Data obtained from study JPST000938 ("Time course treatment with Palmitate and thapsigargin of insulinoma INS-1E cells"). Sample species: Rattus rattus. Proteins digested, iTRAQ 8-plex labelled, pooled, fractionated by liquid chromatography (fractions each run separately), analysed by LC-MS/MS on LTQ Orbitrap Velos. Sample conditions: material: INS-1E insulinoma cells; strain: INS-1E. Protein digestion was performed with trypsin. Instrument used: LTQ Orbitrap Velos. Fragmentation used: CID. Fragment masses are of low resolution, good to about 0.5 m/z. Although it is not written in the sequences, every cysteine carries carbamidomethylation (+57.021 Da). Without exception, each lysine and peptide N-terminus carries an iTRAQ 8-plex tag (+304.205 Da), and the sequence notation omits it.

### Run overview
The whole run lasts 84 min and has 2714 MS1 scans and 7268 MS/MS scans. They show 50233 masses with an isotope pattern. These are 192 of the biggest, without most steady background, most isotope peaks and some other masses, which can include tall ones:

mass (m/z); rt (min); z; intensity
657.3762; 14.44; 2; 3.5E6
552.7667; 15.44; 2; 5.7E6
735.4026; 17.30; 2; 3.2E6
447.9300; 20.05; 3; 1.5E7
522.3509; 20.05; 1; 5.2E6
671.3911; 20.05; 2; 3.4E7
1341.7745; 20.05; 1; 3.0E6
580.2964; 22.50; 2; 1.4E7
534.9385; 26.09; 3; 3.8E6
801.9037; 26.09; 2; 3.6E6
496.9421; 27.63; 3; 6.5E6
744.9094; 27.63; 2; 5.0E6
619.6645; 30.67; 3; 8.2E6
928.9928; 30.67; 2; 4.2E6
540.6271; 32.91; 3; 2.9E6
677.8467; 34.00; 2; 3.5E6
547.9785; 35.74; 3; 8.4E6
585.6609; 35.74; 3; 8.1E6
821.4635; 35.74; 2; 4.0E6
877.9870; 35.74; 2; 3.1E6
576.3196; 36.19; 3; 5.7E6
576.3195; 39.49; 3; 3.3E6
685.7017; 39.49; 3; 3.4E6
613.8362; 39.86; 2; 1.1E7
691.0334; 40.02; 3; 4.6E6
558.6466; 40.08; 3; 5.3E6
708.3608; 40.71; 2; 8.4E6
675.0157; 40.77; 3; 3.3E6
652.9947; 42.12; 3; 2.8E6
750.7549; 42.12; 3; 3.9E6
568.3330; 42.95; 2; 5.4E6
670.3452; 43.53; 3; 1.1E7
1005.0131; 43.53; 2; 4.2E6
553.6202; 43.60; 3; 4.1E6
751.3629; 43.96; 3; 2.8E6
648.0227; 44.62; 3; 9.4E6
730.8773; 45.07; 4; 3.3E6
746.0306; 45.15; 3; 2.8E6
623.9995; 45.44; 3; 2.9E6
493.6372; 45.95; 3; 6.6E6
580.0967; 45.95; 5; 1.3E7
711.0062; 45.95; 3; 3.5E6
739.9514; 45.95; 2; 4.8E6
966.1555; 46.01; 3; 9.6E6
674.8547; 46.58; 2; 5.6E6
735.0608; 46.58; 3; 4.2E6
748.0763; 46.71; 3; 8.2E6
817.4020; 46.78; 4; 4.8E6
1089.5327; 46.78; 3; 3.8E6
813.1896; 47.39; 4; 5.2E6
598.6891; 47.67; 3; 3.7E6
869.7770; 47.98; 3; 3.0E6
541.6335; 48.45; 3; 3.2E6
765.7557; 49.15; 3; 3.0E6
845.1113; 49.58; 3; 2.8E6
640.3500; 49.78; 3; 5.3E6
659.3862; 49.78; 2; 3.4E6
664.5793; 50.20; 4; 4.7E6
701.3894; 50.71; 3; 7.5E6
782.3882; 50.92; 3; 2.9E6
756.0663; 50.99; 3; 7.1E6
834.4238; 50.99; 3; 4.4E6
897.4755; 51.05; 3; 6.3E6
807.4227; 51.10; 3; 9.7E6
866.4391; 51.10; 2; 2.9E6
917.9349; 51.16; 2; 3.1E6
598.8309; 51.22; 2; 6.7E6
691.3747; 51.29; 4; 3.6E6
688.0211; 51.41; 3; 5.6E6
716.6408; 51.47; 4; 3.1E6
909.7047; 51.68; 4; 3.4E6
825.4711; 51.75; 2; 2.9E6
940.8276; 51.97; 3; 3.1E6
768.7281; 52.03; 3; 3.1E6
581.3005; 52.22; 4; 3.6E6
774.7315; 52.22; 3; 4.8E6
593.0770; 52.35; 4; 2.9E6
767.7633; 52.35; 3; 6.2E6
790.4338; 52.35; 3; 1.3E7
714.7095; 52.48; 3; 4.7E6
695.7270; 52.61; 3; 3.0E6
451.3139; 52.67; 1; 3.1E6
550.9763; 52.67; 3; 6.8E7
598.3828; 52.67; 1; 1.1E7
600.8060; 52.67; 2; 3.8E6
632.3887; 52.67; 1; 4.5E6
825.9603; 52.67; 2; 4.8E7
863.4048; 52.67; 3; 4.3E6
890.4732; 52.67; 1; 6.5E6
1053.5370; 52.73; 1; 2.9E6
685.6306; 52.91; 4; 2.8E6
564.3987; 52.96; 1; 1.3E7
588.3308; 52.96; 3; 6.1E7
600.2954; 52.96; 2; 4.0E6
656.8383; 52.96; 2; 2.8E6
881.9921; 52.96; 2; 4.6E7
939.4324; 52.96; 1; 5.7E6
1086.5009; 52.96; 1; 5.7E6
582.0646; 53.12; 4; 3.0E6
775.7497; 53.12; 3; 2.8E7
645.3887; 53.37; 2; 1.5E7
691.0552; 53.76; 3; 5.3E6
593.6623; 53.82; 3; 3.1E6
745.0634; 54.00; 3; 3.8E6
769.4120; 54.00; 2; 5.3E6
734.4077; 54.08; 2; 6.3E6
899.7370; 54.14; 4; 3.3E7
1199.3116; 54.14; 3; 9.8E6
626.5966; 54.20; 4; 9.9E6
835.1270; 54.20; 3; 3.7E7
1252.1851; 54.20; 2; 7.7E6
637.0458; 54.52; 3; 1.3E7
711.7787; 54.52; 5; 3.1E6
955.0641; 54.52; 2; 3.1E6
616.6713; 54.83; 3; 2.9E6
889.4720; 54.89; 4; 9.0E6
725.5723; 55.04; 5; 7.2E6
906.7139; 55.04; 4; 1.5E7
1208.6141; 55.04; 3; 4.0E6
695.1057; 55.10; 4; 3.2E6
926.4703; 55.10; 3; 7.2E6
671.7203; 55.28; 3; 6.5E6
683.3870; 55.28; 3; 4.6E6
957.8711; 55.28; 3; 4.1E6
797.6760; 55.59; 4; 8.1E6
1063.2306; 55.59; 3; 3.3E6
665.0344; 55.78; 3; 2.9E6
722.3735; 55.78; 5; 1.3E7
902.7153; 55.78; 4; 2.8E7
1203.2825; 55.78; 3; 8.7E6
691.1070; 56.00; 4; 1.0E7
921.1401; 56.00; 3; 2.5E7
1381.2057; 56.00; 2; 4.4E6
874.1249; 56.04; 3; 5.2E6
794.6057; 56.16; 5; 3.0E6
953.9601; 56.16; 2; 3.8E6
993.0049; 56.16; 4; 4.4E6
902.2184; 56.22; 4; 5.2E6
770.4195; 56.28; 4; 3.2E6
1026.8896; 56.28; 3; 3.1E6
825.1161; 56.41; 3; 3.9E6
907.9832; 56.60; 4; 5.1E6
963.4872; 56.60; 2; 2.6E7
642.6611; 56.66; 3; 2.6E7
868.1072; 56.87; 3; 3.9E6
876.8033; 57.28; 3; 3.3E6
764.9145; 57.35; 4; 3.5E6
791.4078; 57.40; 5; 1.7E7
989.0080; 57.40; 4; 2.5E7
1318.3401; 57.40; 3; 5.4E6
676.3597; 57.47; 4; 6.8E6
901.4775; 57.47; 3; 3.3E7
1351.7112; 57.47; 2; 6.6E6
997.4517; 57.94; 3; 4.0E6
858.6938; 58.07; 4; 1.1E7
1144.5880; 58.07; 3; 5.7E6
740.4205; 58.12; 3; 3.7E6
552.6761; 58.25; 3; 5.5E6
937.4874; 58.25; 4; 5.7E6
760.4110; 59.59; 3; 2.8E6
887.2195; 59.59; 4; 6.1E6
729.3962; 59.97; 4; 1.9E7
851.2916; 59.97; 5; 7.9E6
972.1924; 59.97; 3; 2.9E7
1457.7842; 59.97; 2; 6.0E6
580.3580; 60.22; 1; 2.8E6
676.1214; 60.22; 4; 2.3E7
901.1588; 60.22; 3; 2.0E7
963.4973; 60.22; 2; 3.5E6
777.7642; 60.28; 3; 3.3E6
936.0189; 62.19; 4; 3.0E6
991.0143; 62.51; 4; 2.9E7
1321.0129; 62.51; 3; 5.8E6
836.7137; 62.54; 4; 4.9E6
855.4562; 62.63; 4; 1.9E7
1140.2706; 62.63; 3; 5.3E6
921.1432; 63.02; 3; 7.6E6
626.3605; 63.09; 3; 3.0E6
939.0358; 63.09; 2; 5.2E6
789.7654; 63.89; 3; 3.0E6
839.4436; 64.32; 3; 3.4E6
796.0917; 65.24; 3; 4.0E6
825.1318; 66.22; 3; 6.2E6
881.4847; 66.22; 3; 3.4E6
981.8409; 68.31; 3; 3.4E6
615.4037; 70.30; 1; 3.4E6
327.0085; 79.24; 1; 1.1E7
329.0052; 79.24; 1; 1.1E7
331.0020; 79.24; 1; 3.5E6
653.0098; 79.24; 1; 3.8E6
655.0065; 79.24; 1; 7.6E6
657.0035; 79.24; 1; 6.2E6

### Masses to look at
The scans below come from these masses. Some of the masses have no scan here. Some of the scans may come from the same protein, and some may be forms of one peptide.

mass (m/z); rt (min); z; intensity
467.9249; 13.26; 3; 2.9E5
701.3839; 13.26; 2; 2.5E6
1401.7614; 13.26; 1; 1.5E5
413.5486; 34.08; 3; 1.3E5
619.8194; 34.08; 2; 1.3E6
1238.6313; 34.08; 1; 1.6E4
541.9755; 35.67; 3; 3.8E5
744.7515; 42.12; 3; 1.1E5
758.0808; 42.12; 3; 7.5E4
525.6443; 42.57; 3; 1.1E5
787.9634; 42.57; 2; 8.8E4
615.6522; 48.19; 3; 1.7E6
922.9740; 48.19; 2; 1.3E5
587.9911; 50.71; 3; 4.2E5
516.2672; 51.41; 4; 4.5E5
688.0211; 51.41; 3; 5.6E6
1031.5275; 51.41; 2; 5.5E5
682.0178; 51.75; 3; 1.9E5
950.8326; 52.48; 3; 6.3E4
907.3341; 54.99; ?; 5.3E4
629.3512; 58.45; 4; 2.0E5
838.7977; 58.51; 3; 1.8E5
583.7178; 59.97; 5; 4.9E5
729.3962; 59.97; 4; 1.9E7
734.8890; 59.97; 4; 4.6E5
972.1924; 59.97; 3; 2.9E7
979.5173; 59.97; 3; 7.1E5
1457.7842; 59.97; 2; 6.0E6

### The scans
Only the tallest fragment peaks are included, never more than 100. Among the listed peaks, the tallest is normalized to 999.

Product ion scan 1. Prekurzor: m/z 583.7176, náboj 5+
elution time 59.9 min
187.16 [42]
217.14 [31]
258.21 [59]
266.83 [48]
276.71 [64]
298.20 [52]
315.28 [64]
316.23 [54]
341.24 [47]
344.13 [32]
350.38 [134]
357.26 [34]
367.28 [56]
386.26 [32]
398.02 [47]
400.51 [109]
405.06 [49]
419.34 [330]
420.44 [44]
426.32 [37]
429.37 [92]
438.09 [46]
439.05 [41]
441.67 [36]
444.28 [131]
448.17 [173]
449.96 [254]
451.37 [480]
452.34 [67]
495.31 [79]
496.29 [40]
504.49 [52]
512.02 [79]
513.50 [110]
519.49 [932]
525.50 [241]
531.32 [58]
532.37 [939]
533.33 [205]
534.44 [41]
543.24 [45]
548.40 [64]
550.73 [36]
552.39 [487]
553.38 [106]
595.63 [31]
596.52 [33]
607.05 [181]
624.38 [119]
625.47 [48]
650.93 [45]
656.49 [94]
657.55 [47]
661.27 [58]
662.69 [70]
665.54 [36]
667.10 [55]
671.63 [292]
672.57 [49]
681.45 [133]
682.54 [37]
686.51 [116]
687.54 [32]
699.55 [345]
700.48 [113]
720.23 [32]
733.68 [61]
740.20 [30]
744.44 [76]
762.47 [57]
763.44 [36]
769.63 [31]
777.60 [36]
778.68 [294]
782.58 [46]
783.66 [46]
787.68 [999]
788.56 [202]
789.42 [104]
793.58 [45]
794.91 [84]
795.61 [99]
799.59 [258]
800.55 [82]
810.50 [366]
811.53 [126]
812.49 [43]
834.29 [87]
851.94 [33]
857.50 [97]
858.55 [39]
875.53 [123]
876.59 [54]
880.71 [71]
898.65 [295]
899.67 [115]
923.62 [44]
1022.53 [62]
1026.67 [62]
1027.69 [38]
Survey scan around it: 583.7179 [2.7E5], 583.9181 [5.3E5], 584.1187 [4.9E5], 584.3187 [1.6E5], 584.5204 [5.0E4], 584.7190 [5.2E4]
Peptide candidates:
- NLPGLVQEGEPFSEEATLFTK, confident, 99%
Protein: Staphylococcal nuclease domain-containing protein 1 (Snd1, Q66X93, Rattus norvegicus)
Assignments: 350.38 (y3^2), 400.51 (b5^2), 419.34 (b1), 420.44 (b1 isotope), 451.37 (y1), 452.34 (y1 isotope), 532.37 (b2), 533.33 (b2 isotope), 552.39 (y2), 553.38 (y2 isotope), 607.05 (b9^2), 671.63 (b10^2), 681.45 (y3-18), 686.51 (b4), 687.54 (b4 isotope), 699.55 (y3), 700.48 (y3 isotope), 778.68 (y11-18^2), 782.58 (b5-17), 787.68 (y11^2), 795.61 (y4-17), 799.59 (b5), 800.55 (b5 isotope), 898.65 (b6), 899.67 (b6 isotope), 1026.67 (b7), 1027.69 (b7 isotope)

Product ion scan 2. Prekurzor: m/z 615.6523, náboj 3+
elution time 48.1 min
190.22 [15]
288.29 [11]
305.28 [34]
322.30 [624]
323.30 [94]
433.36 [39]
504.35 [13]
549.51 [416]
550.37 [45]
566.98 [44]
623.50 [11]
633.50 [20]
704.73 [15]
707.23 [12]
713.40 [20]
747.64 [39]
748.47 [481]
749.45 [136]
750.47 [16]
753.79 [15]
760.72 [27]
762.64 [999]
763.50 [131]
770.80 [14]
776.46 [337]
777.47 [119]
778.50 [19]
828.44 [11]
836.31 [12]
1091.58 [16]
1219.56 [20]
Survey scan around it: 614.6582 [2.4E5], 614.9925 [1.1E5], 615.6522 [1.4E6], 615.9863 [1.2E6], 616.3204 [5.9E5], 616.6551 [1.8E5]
Peptide candidates:
- QAEDIRDIYDFR, confident, 99%
Protein: Calcium/calmodulin-dependent protein kinase type 1 (Camk1, Q63450, Rattus norvegicus)
Assignments: 305.28 (y2-17), 322.30 (y2), 433.36 (b1), 504.35 (b2), 549.51 (y8^2), 566.98 (b7^2), 713.40 (y5), 748.47 (b4), 749.45 (b4 isotope), 762.64 (b10^2), 828.44 (y6)

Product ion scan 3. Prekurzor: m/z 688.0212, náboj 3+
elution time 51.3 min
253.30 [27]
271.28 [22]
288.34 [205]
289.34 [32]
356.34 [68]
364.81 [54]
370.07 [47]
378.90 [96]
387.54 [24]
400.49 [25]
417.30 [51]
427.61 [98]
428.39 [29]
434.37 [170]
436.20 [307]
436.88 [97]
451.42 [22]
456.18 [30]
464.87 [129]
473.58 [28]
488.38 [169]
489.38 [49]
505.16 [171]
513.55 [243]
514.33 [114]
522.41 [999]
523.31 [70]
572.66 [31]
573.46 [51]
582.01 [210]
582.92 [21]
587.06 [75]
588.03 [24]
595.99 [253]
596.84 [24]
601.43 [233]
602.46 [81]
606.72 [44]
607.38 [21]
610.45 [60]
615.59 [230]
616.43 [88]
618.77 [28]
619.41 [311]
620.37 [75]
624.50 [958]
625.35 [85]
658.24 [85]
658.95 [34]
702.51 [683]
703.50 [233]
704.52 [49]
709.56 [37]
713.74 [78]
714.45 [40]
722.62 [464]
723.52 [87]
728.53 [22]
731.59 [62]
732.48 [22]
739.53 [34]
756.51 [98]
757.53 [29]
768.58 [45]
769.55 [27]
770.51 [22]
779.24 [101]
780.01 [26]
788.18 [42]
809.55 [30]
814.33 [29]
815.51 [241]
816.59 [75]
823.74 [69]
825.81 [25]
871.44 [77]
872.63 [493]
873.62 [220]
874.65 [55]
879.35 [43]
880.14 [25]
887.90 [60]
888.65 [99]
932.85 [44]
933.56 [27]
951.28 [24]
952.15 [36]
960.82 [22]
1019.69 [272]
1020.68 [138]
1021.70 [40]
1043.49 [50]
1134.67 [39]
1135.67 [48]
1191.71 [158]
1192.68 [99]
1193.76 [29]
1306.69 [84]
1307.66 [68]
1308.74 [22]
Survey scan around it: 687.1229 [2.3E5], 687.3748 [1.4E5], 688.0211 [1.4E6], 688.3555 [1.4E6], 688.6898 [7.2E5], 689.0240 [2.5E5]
Peptide candidates:
- EANHDGDFGITLAELR, confident, 99%
Protein: Plasma membrane calcium-transporting ATPase 1 (Atp2b1, P11505, Rattus norvegicus)
Assignments: 271.28 (y2-17), 288.34 (y2), 378.90 (b4^2), 417.30 (y3), 434.37 (b1), 436.88 (y8^2), 464.87 (b6^2), 488.38 (y4), 489.38 (y4 isotope), 522.41 (b7^2), 595.99 (b8^2), 601.43 (y5), 602.46 (y5 isotope), 615.59 (b9-18^2), 619.41 (b3), 620.37 (b3 isotope), 624.50 (b9^2), 702.51 (y6), 703.50 (y6 isotope), 722.62 (y13^2), 731.59 (b11^2), 756.51 (b4), 757.53 (b4 isotope), 779.24 (b12-18^2 or y14^2), 788.18 (b12^2), 871.44 (b5), 872.63 (y8), 873.62 (y8 isotope), 1019.69 (y9), 1020.68 (y9 isotope), 1043.49 (b7), 1134.67 (y10), 1191.71 (y11), 1192.68 (y11 isotope), 1306.69 (y12), 1307.66 (y12 isotope)

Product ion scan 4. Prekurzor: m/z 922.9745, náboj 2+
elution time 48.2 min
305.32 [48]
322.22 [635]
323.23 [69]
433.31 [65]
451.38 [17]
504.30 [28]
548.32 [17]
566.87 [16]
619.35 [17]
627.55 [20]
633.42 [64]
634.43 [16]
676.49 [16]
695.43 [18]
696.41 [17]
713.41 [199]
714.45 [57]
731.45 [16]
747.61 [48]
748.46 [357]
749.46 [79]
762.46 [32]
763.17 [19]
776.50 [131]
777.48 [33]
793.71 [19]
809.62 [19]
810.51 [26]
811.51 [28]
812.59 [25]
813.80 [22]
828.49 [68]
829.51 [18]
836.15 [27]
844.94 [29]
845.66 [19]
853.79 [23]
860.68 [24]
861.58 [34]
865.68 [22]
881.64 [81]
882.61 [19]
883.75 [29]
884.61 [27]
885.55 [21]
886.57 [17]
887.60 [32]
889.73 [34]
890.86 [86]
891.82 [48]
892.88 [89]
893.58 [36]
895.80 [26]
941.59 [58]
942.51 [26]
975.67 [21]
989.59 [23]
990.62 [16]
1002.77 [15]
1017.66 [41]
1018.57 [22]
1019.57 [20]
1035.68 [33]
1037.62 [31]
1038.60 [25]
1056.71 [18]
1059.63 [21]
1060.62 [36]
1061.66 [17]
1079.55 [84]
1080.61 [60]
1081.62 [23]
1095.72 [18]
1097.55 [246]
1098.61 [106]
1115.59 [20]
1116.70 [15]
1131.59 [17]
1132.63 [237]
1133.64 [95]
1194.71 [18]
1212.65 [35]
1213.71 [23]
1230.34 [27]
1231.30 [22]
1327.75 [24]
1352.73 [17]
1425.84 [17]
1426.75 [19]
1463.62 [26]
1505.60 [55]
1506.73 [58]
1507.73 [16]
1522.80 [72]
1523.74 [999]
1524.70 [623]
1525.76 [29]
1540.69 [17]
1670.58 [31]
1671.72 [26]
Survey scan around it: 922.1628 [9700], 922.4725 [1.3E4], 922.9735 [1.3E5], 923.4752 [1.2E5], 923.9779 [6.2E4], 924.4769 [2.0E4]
The same neutral mass as scan 2, at another charge and at about the same time. Recurring here: scan 2's b1, b2, b4, y2, y5 and y6.
Peptide candidates:
- QAEDIRDIYDFR, confident, 99%
Protein: Calcium/calmodulin-dependent protein kinase type 1 (Camk1, Q63450, Rattus norvegicus)
Assignments: 322.22 (y2), 433.31 (b1), 504.30 (b2), 633.42 (b3), 634.43 (b3 isotope), 713.41 (y5), 714.45 (y5 isotope), 748.46 (b4), 749.46 (b4 isotope), 810.51 (y6-18), 828.49 (y6), 829.51 (y6 isotope), 861.58 (b5), 989.59 (a6), 1017.66 (b6), 1018.57 (b6 isotope), 1079.55 (y8-18), 1097.55 (y8), 1098.61 (y8 isotope), 1115.59 (b7-17), 1116.70 (b7-17 isotope), 1132.63 (b7), 1133.64 (b7 isotope), 1212.65 (y9), 1213.71 (y9 isotope), 1506.73 (b10-17), 1507.73 (b10-17 isotope), 1523.74 (b10), 1524.70 (b10 isotope)

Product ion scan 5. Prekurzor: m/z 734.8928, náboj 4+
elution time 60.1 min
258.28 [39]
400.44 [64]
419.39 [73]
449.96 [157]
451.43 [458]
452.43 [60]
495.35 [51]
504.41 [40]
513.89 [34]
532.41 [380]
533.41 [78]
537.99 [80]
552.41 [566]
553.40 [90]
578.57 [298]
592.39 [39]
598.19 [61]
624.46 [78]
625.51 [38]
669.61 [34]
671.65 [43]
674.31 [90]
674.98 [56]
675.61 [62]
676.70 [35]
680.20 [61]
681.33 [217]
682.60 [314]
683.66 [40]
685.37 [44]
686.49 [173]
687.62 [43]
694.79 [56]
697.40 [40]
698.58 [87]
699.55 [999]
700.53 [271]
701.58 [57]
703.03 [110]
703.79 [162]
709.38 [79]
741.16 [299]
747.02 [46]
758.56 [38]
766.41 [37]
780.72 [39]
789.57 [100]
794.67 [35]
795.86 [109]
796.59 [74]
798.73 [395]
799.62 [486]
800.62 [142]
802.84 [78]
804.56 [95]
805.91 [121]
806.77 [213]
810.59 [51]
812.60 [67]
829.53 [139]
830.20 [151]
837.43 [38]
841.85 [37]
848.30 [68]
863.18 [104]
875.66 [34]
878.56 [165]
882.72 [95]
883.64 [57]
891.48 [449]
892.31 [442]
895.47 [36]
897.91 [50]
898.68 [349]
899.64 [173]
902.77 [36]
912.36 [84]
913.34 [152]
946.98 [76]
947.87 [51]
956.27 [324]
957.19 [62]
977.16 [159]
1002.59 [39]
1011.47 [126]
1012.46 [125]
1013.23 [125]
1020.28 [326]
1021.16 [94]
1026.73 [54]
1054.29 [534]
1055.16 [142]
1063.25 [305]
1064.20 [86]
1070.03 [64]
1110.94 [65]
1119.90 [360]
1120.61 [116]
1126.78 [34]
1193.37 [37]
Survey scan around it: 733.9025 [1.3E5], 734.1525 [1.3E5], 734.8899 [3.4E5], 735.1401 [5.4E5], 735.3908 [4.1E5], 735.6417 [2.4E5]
Compared with scan 1, the neutral mass is about 21.99 Da heavier. Shared peaks include that scan's b2, b4, b5, b6, b7, y1, y2 and y3. Shifted by that mass, divided by the ion's charge: scan 1's y11^2 to 798.73.
Peptide candidates:
- NLPGLVQEGEPFSEEATLFTK and a sodium ion in place of a proton (+21.982 Da), position not fixed by the fragments, probable, 90%
Protein: Staphylococcal nuclease domain-containing protein 1 (Snd1, Q66X93, Rattus norvegicus)
Assignments: 419.39 (b1), 451.43 (y1), 452.43 (y1 isotope), 504.41 (a2), 532.41 (b2), 533.41 (b2 isotope), 552.41 (y2), 553.40 (y2 isotope), 578.57 (b8^2), 686.49 (b4), 687.62 (b4 isotope), 699.55 (y3), 700.53 (y3 isotope), 741.16 (y10-18^2), 789.57 (y11-18^2), 794.67 (y4-18), 798.73 (y11^2), 799.62 (b5), 800.62 (b5 isotope), 812.60 (y4), 863.18 (y12^2), 882.72 (y13-18^2), 891.48 (y13^2), 898.68 (b6), 899.64 (b6 isotope), 956.27 (y14^2), 977.16 (b15^2), 1020.28 (y15^2), 1026.73 (b7), 1054.29 (b17-18^2), 1063.25 (b17^2), 1119.90 (b18^2)

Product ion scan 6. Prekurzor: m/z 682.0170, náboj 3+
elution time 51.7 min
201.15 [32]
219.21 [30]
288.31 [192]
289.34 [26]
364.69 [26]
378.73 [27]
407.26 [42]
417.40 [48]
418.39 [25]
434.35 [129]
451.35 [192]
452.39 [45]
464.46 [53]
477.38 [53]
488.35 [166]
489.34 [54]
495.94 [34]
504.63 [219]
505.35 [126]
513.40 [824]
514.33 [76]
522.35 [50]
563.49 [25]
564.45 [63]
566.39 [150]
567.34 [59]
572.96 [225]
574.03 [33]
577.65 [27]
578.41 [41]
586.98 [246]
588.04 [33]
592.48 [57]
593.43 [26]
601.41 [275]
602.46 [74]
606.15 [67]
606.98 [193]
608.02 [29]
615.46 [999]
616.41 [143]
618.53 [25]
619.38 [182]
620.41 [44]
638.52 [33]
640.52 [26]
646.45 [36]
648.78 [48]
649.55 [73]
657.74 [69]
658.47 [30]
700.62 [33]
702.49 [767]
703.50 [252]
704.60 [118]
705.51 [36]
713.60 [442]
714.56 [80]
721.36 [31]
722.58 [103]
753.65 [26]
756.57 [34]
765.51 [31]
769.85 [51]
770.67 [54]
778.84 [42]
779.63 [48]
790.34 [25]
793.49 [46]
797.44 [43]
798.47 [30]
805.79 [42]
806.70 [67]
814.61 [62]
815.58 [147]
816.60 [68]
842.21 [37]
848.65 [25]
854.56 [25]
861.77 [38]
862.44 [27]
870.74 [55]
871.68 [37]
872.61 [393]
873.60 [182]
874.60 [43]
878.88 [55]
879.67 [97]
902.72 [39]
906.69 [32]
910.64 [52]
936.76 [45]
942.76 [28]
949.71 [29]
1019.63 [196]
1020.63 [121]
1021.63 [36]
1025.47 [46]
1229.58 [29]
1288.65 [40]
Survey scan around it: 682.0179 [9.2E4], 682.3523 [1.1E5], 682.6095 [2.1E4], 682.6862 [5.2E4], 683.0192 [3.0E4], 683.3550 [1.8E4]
Compared with scan 3, this peptide measures about 18.01 Da lighter. The peaks in common include scan 3's b4, y2, y3, y4, y5, y6, y8 and y9. Shifted by that mass, divided by the ion's charge: that scan's b7 to 1025.47, b7^2 to 513.40, b8^2 to 586.98, b9^2 to 615.46, b11^2 to 722.58.
Peptide candidates:
- EANHD[Dehydrated]GDFGITLAELR, possible, 50%
- EANHDGD[Dehydrated]FGITLAELR, possible, 40%
The site of the modification is ambiguous.
Protein: Plasma membrane calcium-transporting ATPase 1 (Atp2b1, P11505, Rattus norvegicus)
Assignments, taking the likeliest candidate: 288.31 (y2), 417.40 (y3), 434.35 (b1), 477.38 (a2), 488.35 (y4), 489.34 (y4 isotope), 505.35 (b2), 513.40 (b7^2), 586.98 (b8^2), 601.41 (y5), 615.46 (b9^2), 619.38 (b3), 620.41 (b3 isotope), 702.49 (y6), 703.50 (y6 isotope), 713.60 (y13^2), 722.58 (b11^2), 756.57 (b4), 814.61 (b13^2), 815.58 (y7), 816.60 (y7 isotope), 872.61 (y8), 873.60 (y8 isotope), 910.64 (b6), 1019.63 (y9), 1020.63 (y9 isotope), 1025.47 (b7), 1229.58 (b9), 1288.65 (y12)

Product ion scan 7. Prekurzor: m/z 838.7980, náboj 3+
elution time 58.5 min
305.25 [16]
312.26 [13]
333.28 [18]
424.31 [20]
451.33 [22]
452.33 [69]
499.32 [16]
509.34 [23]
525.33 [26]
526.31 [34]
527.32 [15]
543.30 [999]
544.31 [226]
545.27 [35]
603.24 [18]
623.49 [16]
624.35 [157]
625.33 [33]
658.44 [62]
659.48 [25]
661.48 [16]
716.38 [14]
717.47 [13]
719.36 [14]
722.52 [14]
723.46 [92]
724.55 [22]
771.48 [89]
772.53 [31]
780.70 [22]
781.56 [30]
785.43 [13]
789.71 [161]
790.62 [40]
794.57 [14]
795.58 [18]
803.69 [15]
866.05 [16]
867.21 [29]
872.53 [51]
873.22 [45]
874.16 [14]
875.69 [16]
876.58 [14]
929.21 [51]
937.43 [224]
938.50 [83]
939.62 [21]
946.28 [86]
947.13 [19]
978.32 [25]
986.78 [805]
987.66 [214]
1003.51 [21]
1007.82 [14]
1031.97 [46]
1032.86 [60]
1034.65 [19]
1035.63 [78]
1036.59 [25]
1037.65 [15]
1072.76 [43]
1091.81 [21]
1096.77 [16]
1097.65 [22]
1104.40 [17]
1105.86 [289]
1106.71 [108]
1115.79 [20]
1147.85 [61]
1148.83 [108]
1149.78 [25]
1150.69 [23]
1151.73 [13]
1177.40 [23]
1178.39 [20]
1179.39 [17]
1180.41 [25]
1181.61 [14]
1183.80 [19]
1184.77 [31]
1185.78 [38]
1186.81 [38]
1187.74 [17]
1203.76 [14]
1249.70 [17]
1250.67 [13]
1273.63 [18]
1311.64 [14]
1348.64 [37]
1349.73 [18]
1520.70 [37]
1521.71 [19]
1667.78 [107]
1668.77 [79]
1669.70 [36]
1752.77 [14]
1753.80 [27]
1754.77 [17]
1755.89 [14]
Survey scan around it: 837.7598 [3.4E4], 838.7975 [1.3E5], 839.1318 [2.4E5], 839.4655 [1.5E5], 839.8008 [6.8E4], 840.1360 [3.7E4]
Peptide candidates:
- FGDVVDCTLKLDPITGR, confident, 99%
Protein: Heterogeneous nuclear ribonucleoprotein D0 (Hnrnpd, Q9JJ54, Rattus norvegicus)
Assignments: 424.31 (a1), 452.33 (b1), 509.34 (b2), 525.33 (y5-18), 526.31 (y5-17), 527.32 (y5-17 isotope), 543.30 (y5), 544.31 (y5 isotope), 624.35 (b3), 625.33 (b3 isotope), 658.44 (y6), 659.48 (y6 isotope), 723.46 (b4), 724.55 (b4 isotope), 771.48 (y7), 772.53 (y7 isotope), 789.71 (y11^2), 872.53 (b10^2), 929.21 (b11^2), 937.43 (b6 or y14-18^2), 946.28 (y14^2), 986.78 (b12^2), 1003.51 (y15^2), 1091.81 (b14^2), 1097.65 (b7), 1185.78 (y8-18), 1203.76 (y8)

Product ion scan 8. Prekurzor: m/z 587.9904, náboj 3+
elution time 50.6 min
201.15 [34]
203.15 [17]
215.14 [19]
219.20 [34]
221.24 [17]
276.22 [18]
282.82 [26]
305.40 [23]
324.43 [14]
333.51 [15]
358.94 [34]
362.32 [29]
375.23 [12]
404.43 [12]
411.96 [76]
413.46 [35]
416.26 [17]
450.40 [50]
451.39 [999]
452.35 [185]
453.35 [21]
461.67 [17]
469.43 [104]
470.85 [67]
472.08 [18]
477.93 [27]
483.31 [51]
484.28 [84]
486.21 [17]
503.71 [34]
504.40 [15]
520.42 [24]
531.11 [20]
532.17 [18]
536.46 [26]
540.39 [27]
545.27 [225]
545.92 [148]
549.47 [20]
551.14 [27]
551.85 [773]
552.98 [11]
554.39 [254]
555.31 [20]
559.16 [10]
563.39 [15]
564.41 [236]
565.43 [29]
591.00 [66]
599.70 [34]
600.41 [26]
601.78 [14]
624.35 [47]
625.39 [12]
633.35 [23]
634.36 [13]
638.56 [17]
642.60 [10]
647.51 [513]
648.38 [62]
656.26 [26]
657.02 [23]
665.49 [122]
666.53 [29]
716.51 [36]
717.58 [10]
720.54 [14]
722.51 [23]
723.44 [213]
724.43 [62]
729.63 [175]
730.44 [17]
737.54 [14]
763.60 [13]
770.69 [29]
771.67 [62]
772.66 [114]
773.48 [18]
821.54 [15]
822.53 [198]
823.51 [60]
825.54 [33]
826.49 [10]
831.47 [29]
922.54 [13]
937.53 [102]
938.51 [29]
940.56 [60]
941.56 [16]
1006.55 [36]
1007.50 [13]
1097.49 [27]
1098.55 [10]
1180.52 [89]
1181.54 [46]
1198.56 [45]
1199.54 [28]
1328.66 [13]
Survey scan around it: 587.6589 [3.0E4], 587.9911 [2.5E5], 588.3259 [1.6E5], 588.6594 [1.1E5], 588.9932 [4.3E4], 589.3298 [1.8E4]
Relative to scan 7, this peptide measures about 752.42 Da lighter. Shared peaks include that scan's b3, b4 and b7. Shifted by that mass, divided by the ion's charge: scan 7's y8 to 451.39 (y1 here), y11^2 to 413.46 (y4^2 here).
Peptide candidates:
- FGDVVDCTLK, confident, 99%
Protein: Heterogeneous nuclear ribonucleoprotein D0 (Hnrnpd, Q9JJ54, Rattus norvegicus)
Assignments: 282.82 (y2^2), 411.96 (b5^2), 413.46 (y4^2), 451.39 (y1), 469.43 (b6^2), 470.85 (y5^2), 520.42 (y6^2), 540.39 (b7-18^2), 564.41 (y2), 565.43 (y2 isotope), 624.35 (b3), 625.39 (b3 isotope), 647.51 (b9-18^2 or y3-18), 665.49 (y3), 666.53 (y3 isotope), 723.44 (b4), 724.43 (b4 isotope), 822.53 (b5), 823.51 (b5 isotope), 825.54 (y4), 826.49 (y4 isotope), 937.53 (b6), 938.51 (b6 isotope), 940.56 (y5), 941.56 (y5 isotope), 1097.49 (b7), 1098.55 (b7 isotope), 1180.52 (b8-18), 1181.54 (b8-18 isotope), 1198.56 (b8), 1199.54 (b8 isotope)

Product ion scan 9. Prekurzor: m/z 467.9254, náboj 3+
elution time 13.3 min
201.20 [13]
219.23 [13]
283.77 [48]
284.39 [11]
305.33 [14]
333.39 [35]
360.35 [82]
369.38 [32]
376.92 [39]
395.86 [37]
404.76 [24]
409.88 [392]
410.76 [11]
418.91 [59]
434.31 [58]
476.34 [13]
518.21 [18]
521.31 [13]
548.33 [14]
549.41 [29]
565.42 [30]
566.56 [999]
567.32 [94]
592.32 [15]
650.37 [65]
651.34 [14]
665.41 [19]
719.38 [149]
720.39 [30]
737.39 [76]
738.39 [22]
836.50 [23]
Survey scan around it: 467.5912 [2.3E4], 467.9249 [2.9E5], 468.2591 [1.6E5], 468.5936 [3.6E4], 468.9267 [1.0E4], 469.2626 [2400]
Peptide candidates:
- ESESVDK, confident, 99%
Protein: Heterogeneous nuclear ribonucleoprotein D0 (Hnrnpd, Q9JJ54, Rattus norvegicus)
Assignments: 283.77 (y2^2), 333.39 (y3^2), 360.35 (b4-18^2), 369.38 (b4^2), 376.92 (y4^2), 409.88 (b5-18^2), 418.91 (b5^2), 434.31 (b1), 521.31 (b2), 549.41 (y2-17), 566.56 (y2), 650.37 (b3), 651.34 (b3 isotope), 665.41 (y3), 719.38 (b4-18), 720.39 (b4-18 isotope), 737.39 (b4), 738.39 (b4 isotope), 836.50 (b5)

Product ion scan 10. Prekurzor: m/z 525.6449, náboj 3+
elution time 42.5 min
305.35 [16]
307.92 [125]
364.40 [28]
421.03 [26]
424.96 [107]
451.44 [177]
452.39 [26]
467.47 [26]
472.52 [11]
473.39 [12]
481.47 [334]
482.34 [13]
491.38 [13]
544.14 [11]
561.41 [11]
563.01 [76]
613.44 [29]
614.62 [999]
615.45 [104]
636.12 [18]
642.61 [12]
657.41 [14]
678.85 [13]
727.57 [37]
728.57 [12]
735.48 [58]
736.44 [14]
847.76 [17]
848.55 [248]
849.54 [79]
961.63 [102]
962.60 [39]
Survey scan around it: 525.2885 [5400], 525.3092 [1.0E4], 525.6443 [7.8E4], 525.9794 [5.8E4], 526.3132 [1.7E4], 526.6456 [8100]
Peptide candidates:
- SVN[Deamidated]ELIYK, probable, 95%
Protein: Large ribosomal subunit protein uL30 (Rpl7, P05426, Rattus norvegicus)
Assignments: 307.92 (y2^2), 421.03 (y4^2), 424.96 (b5^2), 451.44 (y1), 452.39 (y1 isotope), 481.47 (b6^2), 491.38 (b2), 563.01 (b7^2), 614.62 (y2), 615.45 (y2 isotope), 727.57 (y3), 728.57 (y3 isotope), 735.48 (b4), 736.44 (b4 isotope), 848.55 (b5), 849.54 (b5 isotope), 961.63 (b6), 962.60 (b6 isotope)

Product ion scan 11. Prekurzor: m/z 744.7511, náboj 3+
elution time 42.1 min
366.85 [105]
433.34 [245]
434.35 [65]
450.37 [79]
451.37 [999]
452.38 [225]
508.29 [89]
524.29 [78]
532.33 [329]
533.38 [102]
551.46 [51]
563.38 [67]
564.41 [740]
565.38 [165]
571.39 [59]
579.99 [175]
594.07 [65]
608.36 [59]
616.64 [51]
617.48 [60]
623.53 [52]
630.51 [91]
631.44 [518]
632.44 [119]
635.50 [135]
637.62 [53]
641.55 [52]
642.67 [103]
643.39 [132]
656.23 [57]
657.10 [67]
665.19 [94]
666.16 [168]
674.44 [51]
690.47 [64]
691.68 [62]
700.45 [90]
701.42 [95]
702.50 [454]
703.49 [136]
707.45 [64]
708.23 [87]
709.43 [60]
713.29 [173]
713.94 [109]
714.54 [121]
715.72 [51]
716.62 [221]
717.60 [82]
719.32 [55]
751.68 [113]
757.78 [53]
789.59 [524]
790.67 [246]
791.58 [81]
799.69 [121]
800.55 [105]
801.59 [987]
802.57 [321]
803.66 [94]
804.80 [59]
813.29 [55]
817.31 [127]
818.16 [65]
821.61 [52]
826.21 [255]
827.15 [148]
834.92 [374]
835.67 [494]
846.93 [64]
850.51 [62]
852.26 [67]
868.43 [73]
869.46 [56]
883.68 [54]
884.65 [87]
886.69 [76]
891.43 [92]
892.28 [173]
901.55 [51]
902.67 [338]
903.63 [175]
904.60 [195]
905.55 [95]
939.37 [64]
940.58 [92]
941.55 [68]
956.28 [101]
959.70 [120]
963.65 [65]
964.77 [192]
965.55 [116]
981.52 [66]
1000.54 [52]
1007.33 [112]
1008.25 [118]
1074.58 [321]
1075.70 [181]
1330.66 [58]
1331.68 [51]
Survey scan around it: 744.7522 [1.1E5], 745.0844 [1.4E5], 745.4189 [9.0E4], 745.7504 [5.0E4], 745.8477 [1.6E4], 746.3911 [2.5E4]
Peptide candidates:
- QVVAVTGDGTND[Dehydrated]GPALK, likely, 65%
- QVVAVTGDGT[Dehydrated]NDGPALK, unlikely, 20%
The site of the modification is ambiguous.
Protein: Plasma membrane calcium-transporting ATPase 1 (Atp2b1, P11505, Rattus norvegicus) (or a close relative)
Assignments, taking the likeliest candidate: 366.85 (y4^2), 433.34 (b1), 451.37 (y1), 452.38 (y1 isotope), 532.33 (b2), 533.38 (b2 isotope), 551.46 (y8^2), 564.41 (y2), 565.38 (y2 isotope), 579.99 (y9^2), 631.44 (b3), 632.44 (b3 isotope), 635.50 (y3), 637.62 (y10^2), 666.16 (y11^2), 702.50 (b4), 703.49 (b4 isotope), 714.54 (y4-18), 715.72 (y4-18 isotope), 716.62 (y12^2), 789.59 (y5), 790.67 (y5 isotope), 799.69 (b14^2), 801.59 (b5 or y14^2), 826.21 (b15-18^2), 834.92 (b15^2), 884.65 (b6-18), 886.69 (y6), 902.67 (b6), 903.63 (b6 isotope), 959.70 (b7), 1000.54 (y7), 1074.58 (b8), 1075.70 (b8 isotope), 1330.66 (y11), 1331.68 (y11 isotope)

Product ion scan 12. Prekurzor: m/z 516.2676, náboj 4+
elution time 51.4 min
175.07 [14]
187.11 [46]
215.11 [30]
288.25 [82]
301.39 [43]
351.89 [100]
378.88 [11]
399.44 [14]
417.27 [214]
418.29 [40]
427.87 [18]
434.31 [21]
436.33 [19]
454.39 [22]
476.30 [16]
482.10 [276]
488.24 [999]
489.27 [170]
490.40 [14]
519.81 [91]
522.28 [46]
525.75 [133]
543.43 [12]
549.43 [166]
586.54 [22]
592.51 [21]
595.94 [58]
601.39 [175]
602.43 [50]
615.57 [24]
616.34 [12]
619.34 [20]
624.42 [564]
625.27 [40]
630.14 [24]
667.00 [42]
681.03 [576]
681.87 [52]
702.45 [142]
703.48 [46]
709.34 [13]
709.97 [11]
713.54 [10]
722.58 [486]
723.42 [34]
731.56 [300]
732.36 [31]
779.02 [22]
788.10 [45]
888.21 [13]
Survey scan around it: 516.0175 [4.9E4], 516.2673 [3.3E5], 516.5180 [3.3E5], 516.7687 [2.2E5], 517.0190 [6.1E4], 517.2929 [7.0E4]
The same neutral mass as scan 3, at another charge and at about the same time. Recurring here: that scan's b11^2, b12^2, y2, y3, y4, y5, y6 and y13^2.
Peptide candidates:
- EANHDGDFGITLAELR, confident, 99%
Protein: Plasma membrane calcium-transporting ATPase 1 (Atp2b1, P11505, Rattus norvegicus)
Assignments: 288.25 (y2), 301.39 (y5^2), 351.89 (y6^2), 417.27 (y3), 418.29 (y3 isotope), 434.31 (b1), 482.10 (y13^3), 488.24 (y4), 489.27 (y4 isotope), 522.28 (b7^2), 595.94 (b8^2), 601.39 (y5), 619.34 (b3), 624.42 (b9^2), 681.03 (b10^2), 702.45 (y6), 703.48 (y6 isotope), 722.58 (y13^2), 731.56 (b11^2), 779.02 (b12-18^2), 788.10 (b12^2)

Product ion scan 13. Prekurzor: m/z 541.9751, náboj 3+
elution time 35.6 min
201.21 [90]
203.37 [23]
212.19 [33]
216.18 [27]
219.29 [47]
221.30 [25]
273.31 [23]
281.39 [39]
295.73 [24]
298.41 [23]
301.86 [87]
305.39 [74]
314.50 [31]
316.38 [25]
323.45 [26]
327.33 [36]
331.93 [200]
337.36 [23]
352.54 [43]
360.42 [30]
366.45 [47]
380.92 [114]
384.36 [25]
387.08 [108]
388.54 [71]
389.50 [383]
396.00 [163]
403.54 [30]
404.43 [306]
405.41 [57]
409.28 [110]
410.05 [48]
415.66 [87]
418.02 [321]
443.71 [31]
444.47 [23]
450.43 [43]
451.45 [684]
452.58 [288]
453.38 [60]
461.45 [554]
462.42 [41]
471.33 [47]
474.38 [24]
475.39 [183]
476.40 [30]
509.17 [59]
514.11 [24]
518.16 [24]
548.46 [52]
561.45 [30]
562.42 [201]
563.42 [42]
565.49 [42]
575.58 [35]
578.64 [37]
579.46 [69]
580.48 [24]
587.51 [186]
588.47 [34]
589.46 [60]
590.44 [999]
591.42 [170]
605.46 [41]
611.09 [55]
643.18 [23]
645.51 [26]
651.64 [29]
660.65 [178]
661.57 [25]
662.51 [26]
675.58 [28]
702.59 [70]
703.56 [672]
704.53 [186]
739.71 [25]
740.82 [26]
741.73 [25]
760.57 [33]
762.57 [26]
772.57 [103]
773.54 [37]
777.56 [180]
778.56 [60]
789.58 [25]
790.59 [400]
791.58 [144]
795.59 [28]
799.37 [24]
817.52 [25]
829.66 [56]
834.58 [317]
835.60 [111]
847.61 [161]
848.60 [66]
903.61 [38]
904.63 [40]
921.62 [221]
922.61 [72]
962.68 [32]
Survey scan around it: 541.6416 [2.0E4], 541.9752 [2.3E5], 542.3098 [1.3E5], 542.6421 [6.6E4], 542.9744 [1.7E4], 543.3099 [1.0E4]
Peptide candidates:
- VADISGDT[Dehydrated]QK, probable, 85%
Protein: Staphylococcal nuclease domain-containing protein 1 (Snd1, Q66X93, Rattus norvegicus)
Assignments: 331.93 (y3^2), 387.08 (b5-18^2), 389.50 (y4^2), 396.00 (b5^2), 404.43 (b1), 405.41 (b1 isotope), 418.02 (y5^2), 451.45 (y1), 452.58 (y1 isotope), 461.45 (y6^2), 475.39 (b2), 476.40 (b2 isotope), 562.42 (a3 or y2-17), 579.46 (y2), 580.48 (y2 isotope), 587.51 (b9^2), 590.44 (b3), 591.42 (b3 isotope), 662.51 (y3), 703.56 (b4), 704.53 (b4 isotope), 772.57 (b5-18), 773.54 (b5-18 isotope), 777.56 (y4), 778.56 (y4 isotope), 790.59 (b5), 791.58 (b5 isotope), 834.58 (y5), 835.60 (y5 isotope), 847.61 (b6), 848.60 (b6 isotope), 921.62 (y6), 922.61 (y6 isotope), 962.68 (b7)

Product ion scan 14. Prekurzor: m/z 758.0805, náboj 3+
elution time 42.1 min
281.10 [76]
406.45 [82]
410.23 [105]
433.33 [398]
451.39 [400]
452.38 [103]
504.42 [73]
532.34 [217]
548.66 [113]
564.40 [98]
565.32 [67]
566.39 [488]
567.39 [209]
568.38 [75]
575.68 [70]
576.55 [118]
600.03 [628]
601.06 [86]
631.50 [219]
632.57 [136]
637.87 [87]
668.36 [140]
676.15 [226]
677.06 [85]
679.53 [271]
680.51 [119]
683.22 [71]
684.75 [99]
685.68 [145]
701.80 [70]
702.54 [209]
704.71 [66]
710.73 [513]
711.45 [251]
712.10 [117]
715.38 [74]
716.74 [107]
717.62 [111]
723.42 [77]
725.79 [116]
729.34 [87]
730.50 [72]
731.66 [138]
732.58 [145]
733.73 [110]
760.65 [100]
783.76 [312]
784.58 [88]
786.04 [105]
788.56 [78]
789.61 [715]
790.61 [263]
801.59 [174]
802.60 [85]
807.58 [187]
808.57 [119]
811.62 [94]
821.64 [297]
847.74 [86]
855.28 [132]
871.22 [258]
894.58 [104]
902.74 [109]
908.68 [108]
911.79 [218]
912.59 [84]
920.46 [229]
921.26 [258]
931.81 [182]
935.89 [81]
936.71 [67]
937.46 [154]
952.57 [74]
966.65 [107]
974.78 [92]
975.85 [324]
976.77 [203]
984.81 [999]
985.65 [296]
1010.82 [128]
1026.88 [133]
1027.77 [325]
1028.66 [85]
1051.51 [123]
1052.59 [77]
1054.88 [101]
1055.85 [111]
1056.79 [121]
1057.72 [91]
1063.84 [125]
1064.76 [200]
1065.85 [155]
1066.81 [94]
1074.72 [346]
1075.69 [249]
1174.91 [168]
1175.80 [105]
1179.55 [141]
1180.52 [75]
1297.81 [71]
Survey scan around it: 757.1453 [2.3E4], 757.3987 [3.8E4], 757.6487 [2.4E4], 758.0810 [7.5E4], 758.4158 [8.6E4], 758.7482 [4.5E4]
Peptide candidates: not identified

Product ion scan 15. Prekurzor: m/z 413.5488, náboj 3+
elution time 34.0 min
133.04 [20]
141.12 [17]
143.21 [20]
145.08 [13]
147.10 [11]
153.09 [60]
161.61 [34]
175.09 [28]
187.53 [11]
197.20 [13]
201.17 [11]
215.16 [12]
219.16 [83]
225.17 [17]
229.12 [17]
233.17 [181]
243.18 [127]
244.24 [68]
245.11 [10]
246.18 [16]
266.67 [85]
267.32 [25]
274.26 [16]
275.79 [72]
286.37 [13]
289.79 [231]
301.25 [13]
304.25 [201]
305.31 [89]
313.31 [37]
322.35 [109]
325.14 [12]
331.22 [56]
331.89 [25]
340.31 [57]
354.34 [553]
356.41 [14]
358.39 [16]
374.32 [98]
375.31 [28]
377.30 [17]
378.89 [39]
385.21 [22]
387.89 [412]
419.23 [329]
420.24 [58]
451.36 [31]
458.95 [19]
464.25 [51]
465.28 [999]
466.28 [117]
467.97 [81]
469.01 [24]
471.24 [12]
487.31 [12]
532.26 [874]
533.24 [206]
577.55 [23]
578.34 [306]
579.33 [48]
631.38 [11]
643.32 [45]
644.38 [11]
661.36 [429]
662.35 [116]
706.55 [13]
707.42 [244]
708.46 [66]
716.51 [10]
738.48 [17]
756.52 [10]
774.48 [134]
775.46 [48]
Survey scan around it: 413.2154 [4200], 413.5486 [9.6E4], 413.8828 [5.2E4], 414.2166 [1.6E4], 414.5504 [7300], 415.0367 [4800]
Peptide candidates:
- CIELDER, confident, 99%
Protein: COP9 signalosome complex subunit 3 (Cops3, Q68FW9, Rattus norvegicus)
Assignments: 175.09 (y1), 233.17 (b1^2), 266.67 (y4^2), 289.79 (b2^2), 304.25 (y2), 322.35 (y5-18^2), 331.22 (y5^2), 354.34 (b3^2), 387.89 (y6^2), 419.23 (y3), 420.24 (y3 isotope), 465.28 (b1), 466.28 (b1 isotope), 532.26 (y4), 533.24 (y4 isotope), 578.34 (b2), 579.33 (b2 isotope), 643.32 (y5-18), 644.38 (y5-18 isotope), 661.36 (y5), 662.35 (y5 isotope), 707.42 (b3), 708.46 (b3 isotope), 774.48 (y6), 775.46 (y6 isotope)

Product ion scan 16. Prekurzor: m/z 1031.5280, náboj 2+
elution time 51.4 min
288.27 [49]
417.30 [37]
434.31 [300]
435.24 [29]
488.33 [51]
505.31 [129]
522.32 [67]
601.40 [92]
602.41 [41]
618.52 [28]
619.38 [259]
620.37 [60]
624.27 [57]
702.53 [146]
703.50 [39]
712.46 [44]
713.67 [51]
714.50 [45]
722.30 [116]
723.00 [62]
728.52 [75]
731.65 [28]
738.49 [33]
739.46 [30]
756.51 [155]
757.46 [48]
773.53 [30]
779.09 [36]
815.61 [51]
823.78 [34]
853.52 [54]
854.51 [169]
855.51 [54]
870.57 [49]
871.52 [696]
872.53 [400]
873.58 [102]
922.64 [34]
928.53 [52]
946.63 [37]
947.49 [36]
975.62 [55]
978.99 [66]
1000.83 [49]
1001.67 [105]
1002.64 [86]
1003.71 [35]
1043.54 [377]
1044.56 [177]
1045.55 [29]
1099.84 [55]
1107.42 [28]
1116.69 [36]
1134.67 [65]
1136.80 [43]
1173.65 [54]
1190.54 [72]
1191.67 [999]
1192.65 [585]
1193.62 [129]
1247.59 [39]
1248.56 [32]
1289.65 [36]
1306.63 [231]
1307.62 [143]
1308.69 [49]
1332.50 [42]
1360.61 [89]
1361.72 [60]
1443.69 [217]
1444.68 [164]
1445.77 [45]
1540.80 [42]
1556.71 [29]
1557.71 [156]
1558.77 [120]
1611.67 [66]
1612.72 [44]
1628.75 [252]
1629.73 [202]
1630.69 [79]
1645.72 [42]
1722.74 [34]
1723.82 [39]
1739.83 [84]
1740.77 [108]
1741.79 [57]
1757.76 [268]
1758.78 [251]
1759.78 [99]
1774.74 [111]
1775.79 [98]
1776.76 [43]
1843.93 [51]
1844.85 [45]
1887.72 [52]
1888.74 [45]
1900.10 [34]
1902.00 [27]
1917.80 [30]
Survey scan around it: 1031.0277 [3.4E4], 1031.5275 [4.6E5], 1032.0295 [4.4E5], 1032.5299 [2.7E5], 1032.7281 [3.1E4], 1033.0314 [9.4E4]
Same neutral mass as scan 12, in a different charge state and at about the same time. The peaks in common include scan 12's b1, b3, y2, y3, y4, y5 and y6.
Peptide candidates:
- EANHDGDFGITLAELR, confident, 99%
Protein: Plasma membrane calcium-transporting ATPase 1 (Atp2b1, P11505, Rattus norvegicus)
Assignments: 288.27 (y2), 417.30 (y3), 434.31 (b1), 435.24 (b1 isotope), 488.33 (y4), 505.31 (b2), 601.40 (y5), 619.38 (b3), 620.37 (b3 isotope), 702.53 (y6), 703.50 (y6 isotope), 722.30 (y13^2 or b11-18^2), 728.52 (a4), 738.49 (b4-18), 756.51 (b4), 757.46 (b4 isotope), 815.61 (y7), 853.52 (b5-18), 854.51 (b5-17 or y8-18), 871.52 (b5), 872.53 (y8), 873.58 (y8 isotope), 928.53 (b6), 1001.67 (y9-18), 1002.64 (y9-18 isotope), 1043.54 (b7), 1044.56 (b7 isotope), 1116.69 (y10-18), 1134.67 (y10), 1190.54 (b8), 1191.67 (y11), 1192.65 (y11 isotope), 1247.59 (b9), 1248.56 (b9 isotope), 1289.65 (y12-17), 1306.63 (y12), 1307.62 (y12 isotope), 1360.61 (b10), 1361.72 (b10 isotope), 1443.69 (y13 or b11-18), 1540.80 (y14-17), 1556.71 (b12-18), 1557.71 (y14), 1558.77 (y14 isotope), 1628.75 (y15), 1629.73 (y15 isotope), 1645.72 (b13), 1757.76 (b14-17), 1758.78 (b14-17 isotope), 1774.74 (b14), 1775.79 (b14 isotope)

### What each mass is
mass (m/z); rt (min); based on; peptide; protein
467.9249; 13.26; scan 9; ESESVDK; Hnrnpd
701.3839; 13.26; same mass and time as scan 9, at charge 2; ESESVDK; Hnrnpd
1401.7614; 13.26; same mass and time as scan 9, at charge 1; ESESVDK; Hnrnpd
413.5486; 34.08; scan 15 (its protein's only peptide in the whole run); CIELDER; Cops3 (rests on one peptide)
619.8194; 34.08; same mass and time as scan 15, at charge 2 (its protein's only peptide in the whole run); CIELDER; Cops3 (rests on one peptide)
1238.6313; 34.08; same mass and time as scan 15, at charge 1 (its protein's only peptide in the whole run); CIELDER; Cops3 (rests on one peptide)
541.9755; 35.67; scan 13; VADISGDT[Dehydrated]QK; Snd1
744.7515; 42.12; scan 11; QVVAVTGDGTND[Dehydrated]GPALK (site uncertain); Atp2b1 (or a close relative)
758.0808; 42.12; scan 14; unknown; -
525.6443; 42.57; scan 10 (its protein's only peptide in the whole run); SVN[Deamidated]ELIYK; Rpl7 (rests on one peptide)
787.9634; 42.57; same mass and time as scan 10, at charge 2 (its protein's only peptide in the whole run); SVN[Deamidated]ELIYK; Rpl7 (rests on one peptide)
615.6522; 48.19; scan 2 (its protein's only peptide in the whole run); QAEDIRDIYDFR; Camk1 (rests on one peptide)
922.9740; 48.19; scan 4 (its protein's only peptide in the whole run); QAEDIRDIYDFR; Camk1 (rests on one peptide)
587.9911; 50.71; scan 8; FGDVVDCTLK; Hnrnpd
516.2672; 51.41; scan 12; EANHDGDFGITLAELR; Atp2b1
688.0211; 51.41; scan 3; EANHDGDFGITLAELR; Atp2b1
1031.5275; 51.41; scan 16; EANHDGDFGITLAELR; Atp2b1
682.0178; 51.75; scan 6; EANHD[Dehydrated]GDFGITLAELR (site uncertain); Atp2b1
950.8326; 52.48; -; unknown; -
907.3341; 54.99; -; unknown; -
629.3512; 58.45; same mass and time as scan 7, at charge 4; FGDVVDCTLKLDPITGR; Hnrnpd
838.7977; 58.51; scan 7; FGDVVDCTLKLDPITGR; Hnrnpd
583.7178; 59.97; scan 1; NLPGLVQEGEPFSEEATLFTK; Snd1
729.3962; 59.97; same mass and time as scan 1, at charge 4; NLPGLVQEGEPFSEEATLFTK; Snd1
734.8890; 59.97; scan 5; NLPGLVQEGEPFSEEATLFTK and a sodium ion in place of a proton (+21.982 Da), position not fixed by the fragments; Snd1
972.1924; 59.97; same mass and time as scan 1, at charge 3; NLPGLVQEGEPFSEEATLFTK; Snd1
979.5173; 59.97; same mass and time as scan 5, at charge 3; NLPGLVQEGEPFSEEATLFTK plus a sodium ion in place of a proton (+21.982 Da), site not determined; Snd1
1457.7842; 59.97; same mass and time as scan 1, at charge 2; NLPGLVQEGEPFSEEATLFTK; Snd1

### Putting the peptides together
- Scans 1, 5 and 13: 2 peptides of Staphylococcal nuclease domain-containing protein 1 (Snd1, Q66X93, Rattus norvegicus). These scans cover residues 503-512 and 565-585 of its 909 residues.
- Scans 3, 6, 11, 12 and 16: 2 peptides of Plasma membrane calcium-transporting ATPase 1 (Atp2b1, P11505, Rattus norvegicus). These scans cover residues 20-35 and 790-806 of its 1220 residues. 1 of the peptides could also come from a close relative.
- Scans 7, 8 and 9: 3 peptides of Heterogeneous nuclear ribonucleoprotein D0 (Hnrnpd, Q9JJ54, Rattus norvegicus). These scans cover residues 118-134 and 145-151 of its 353 residues.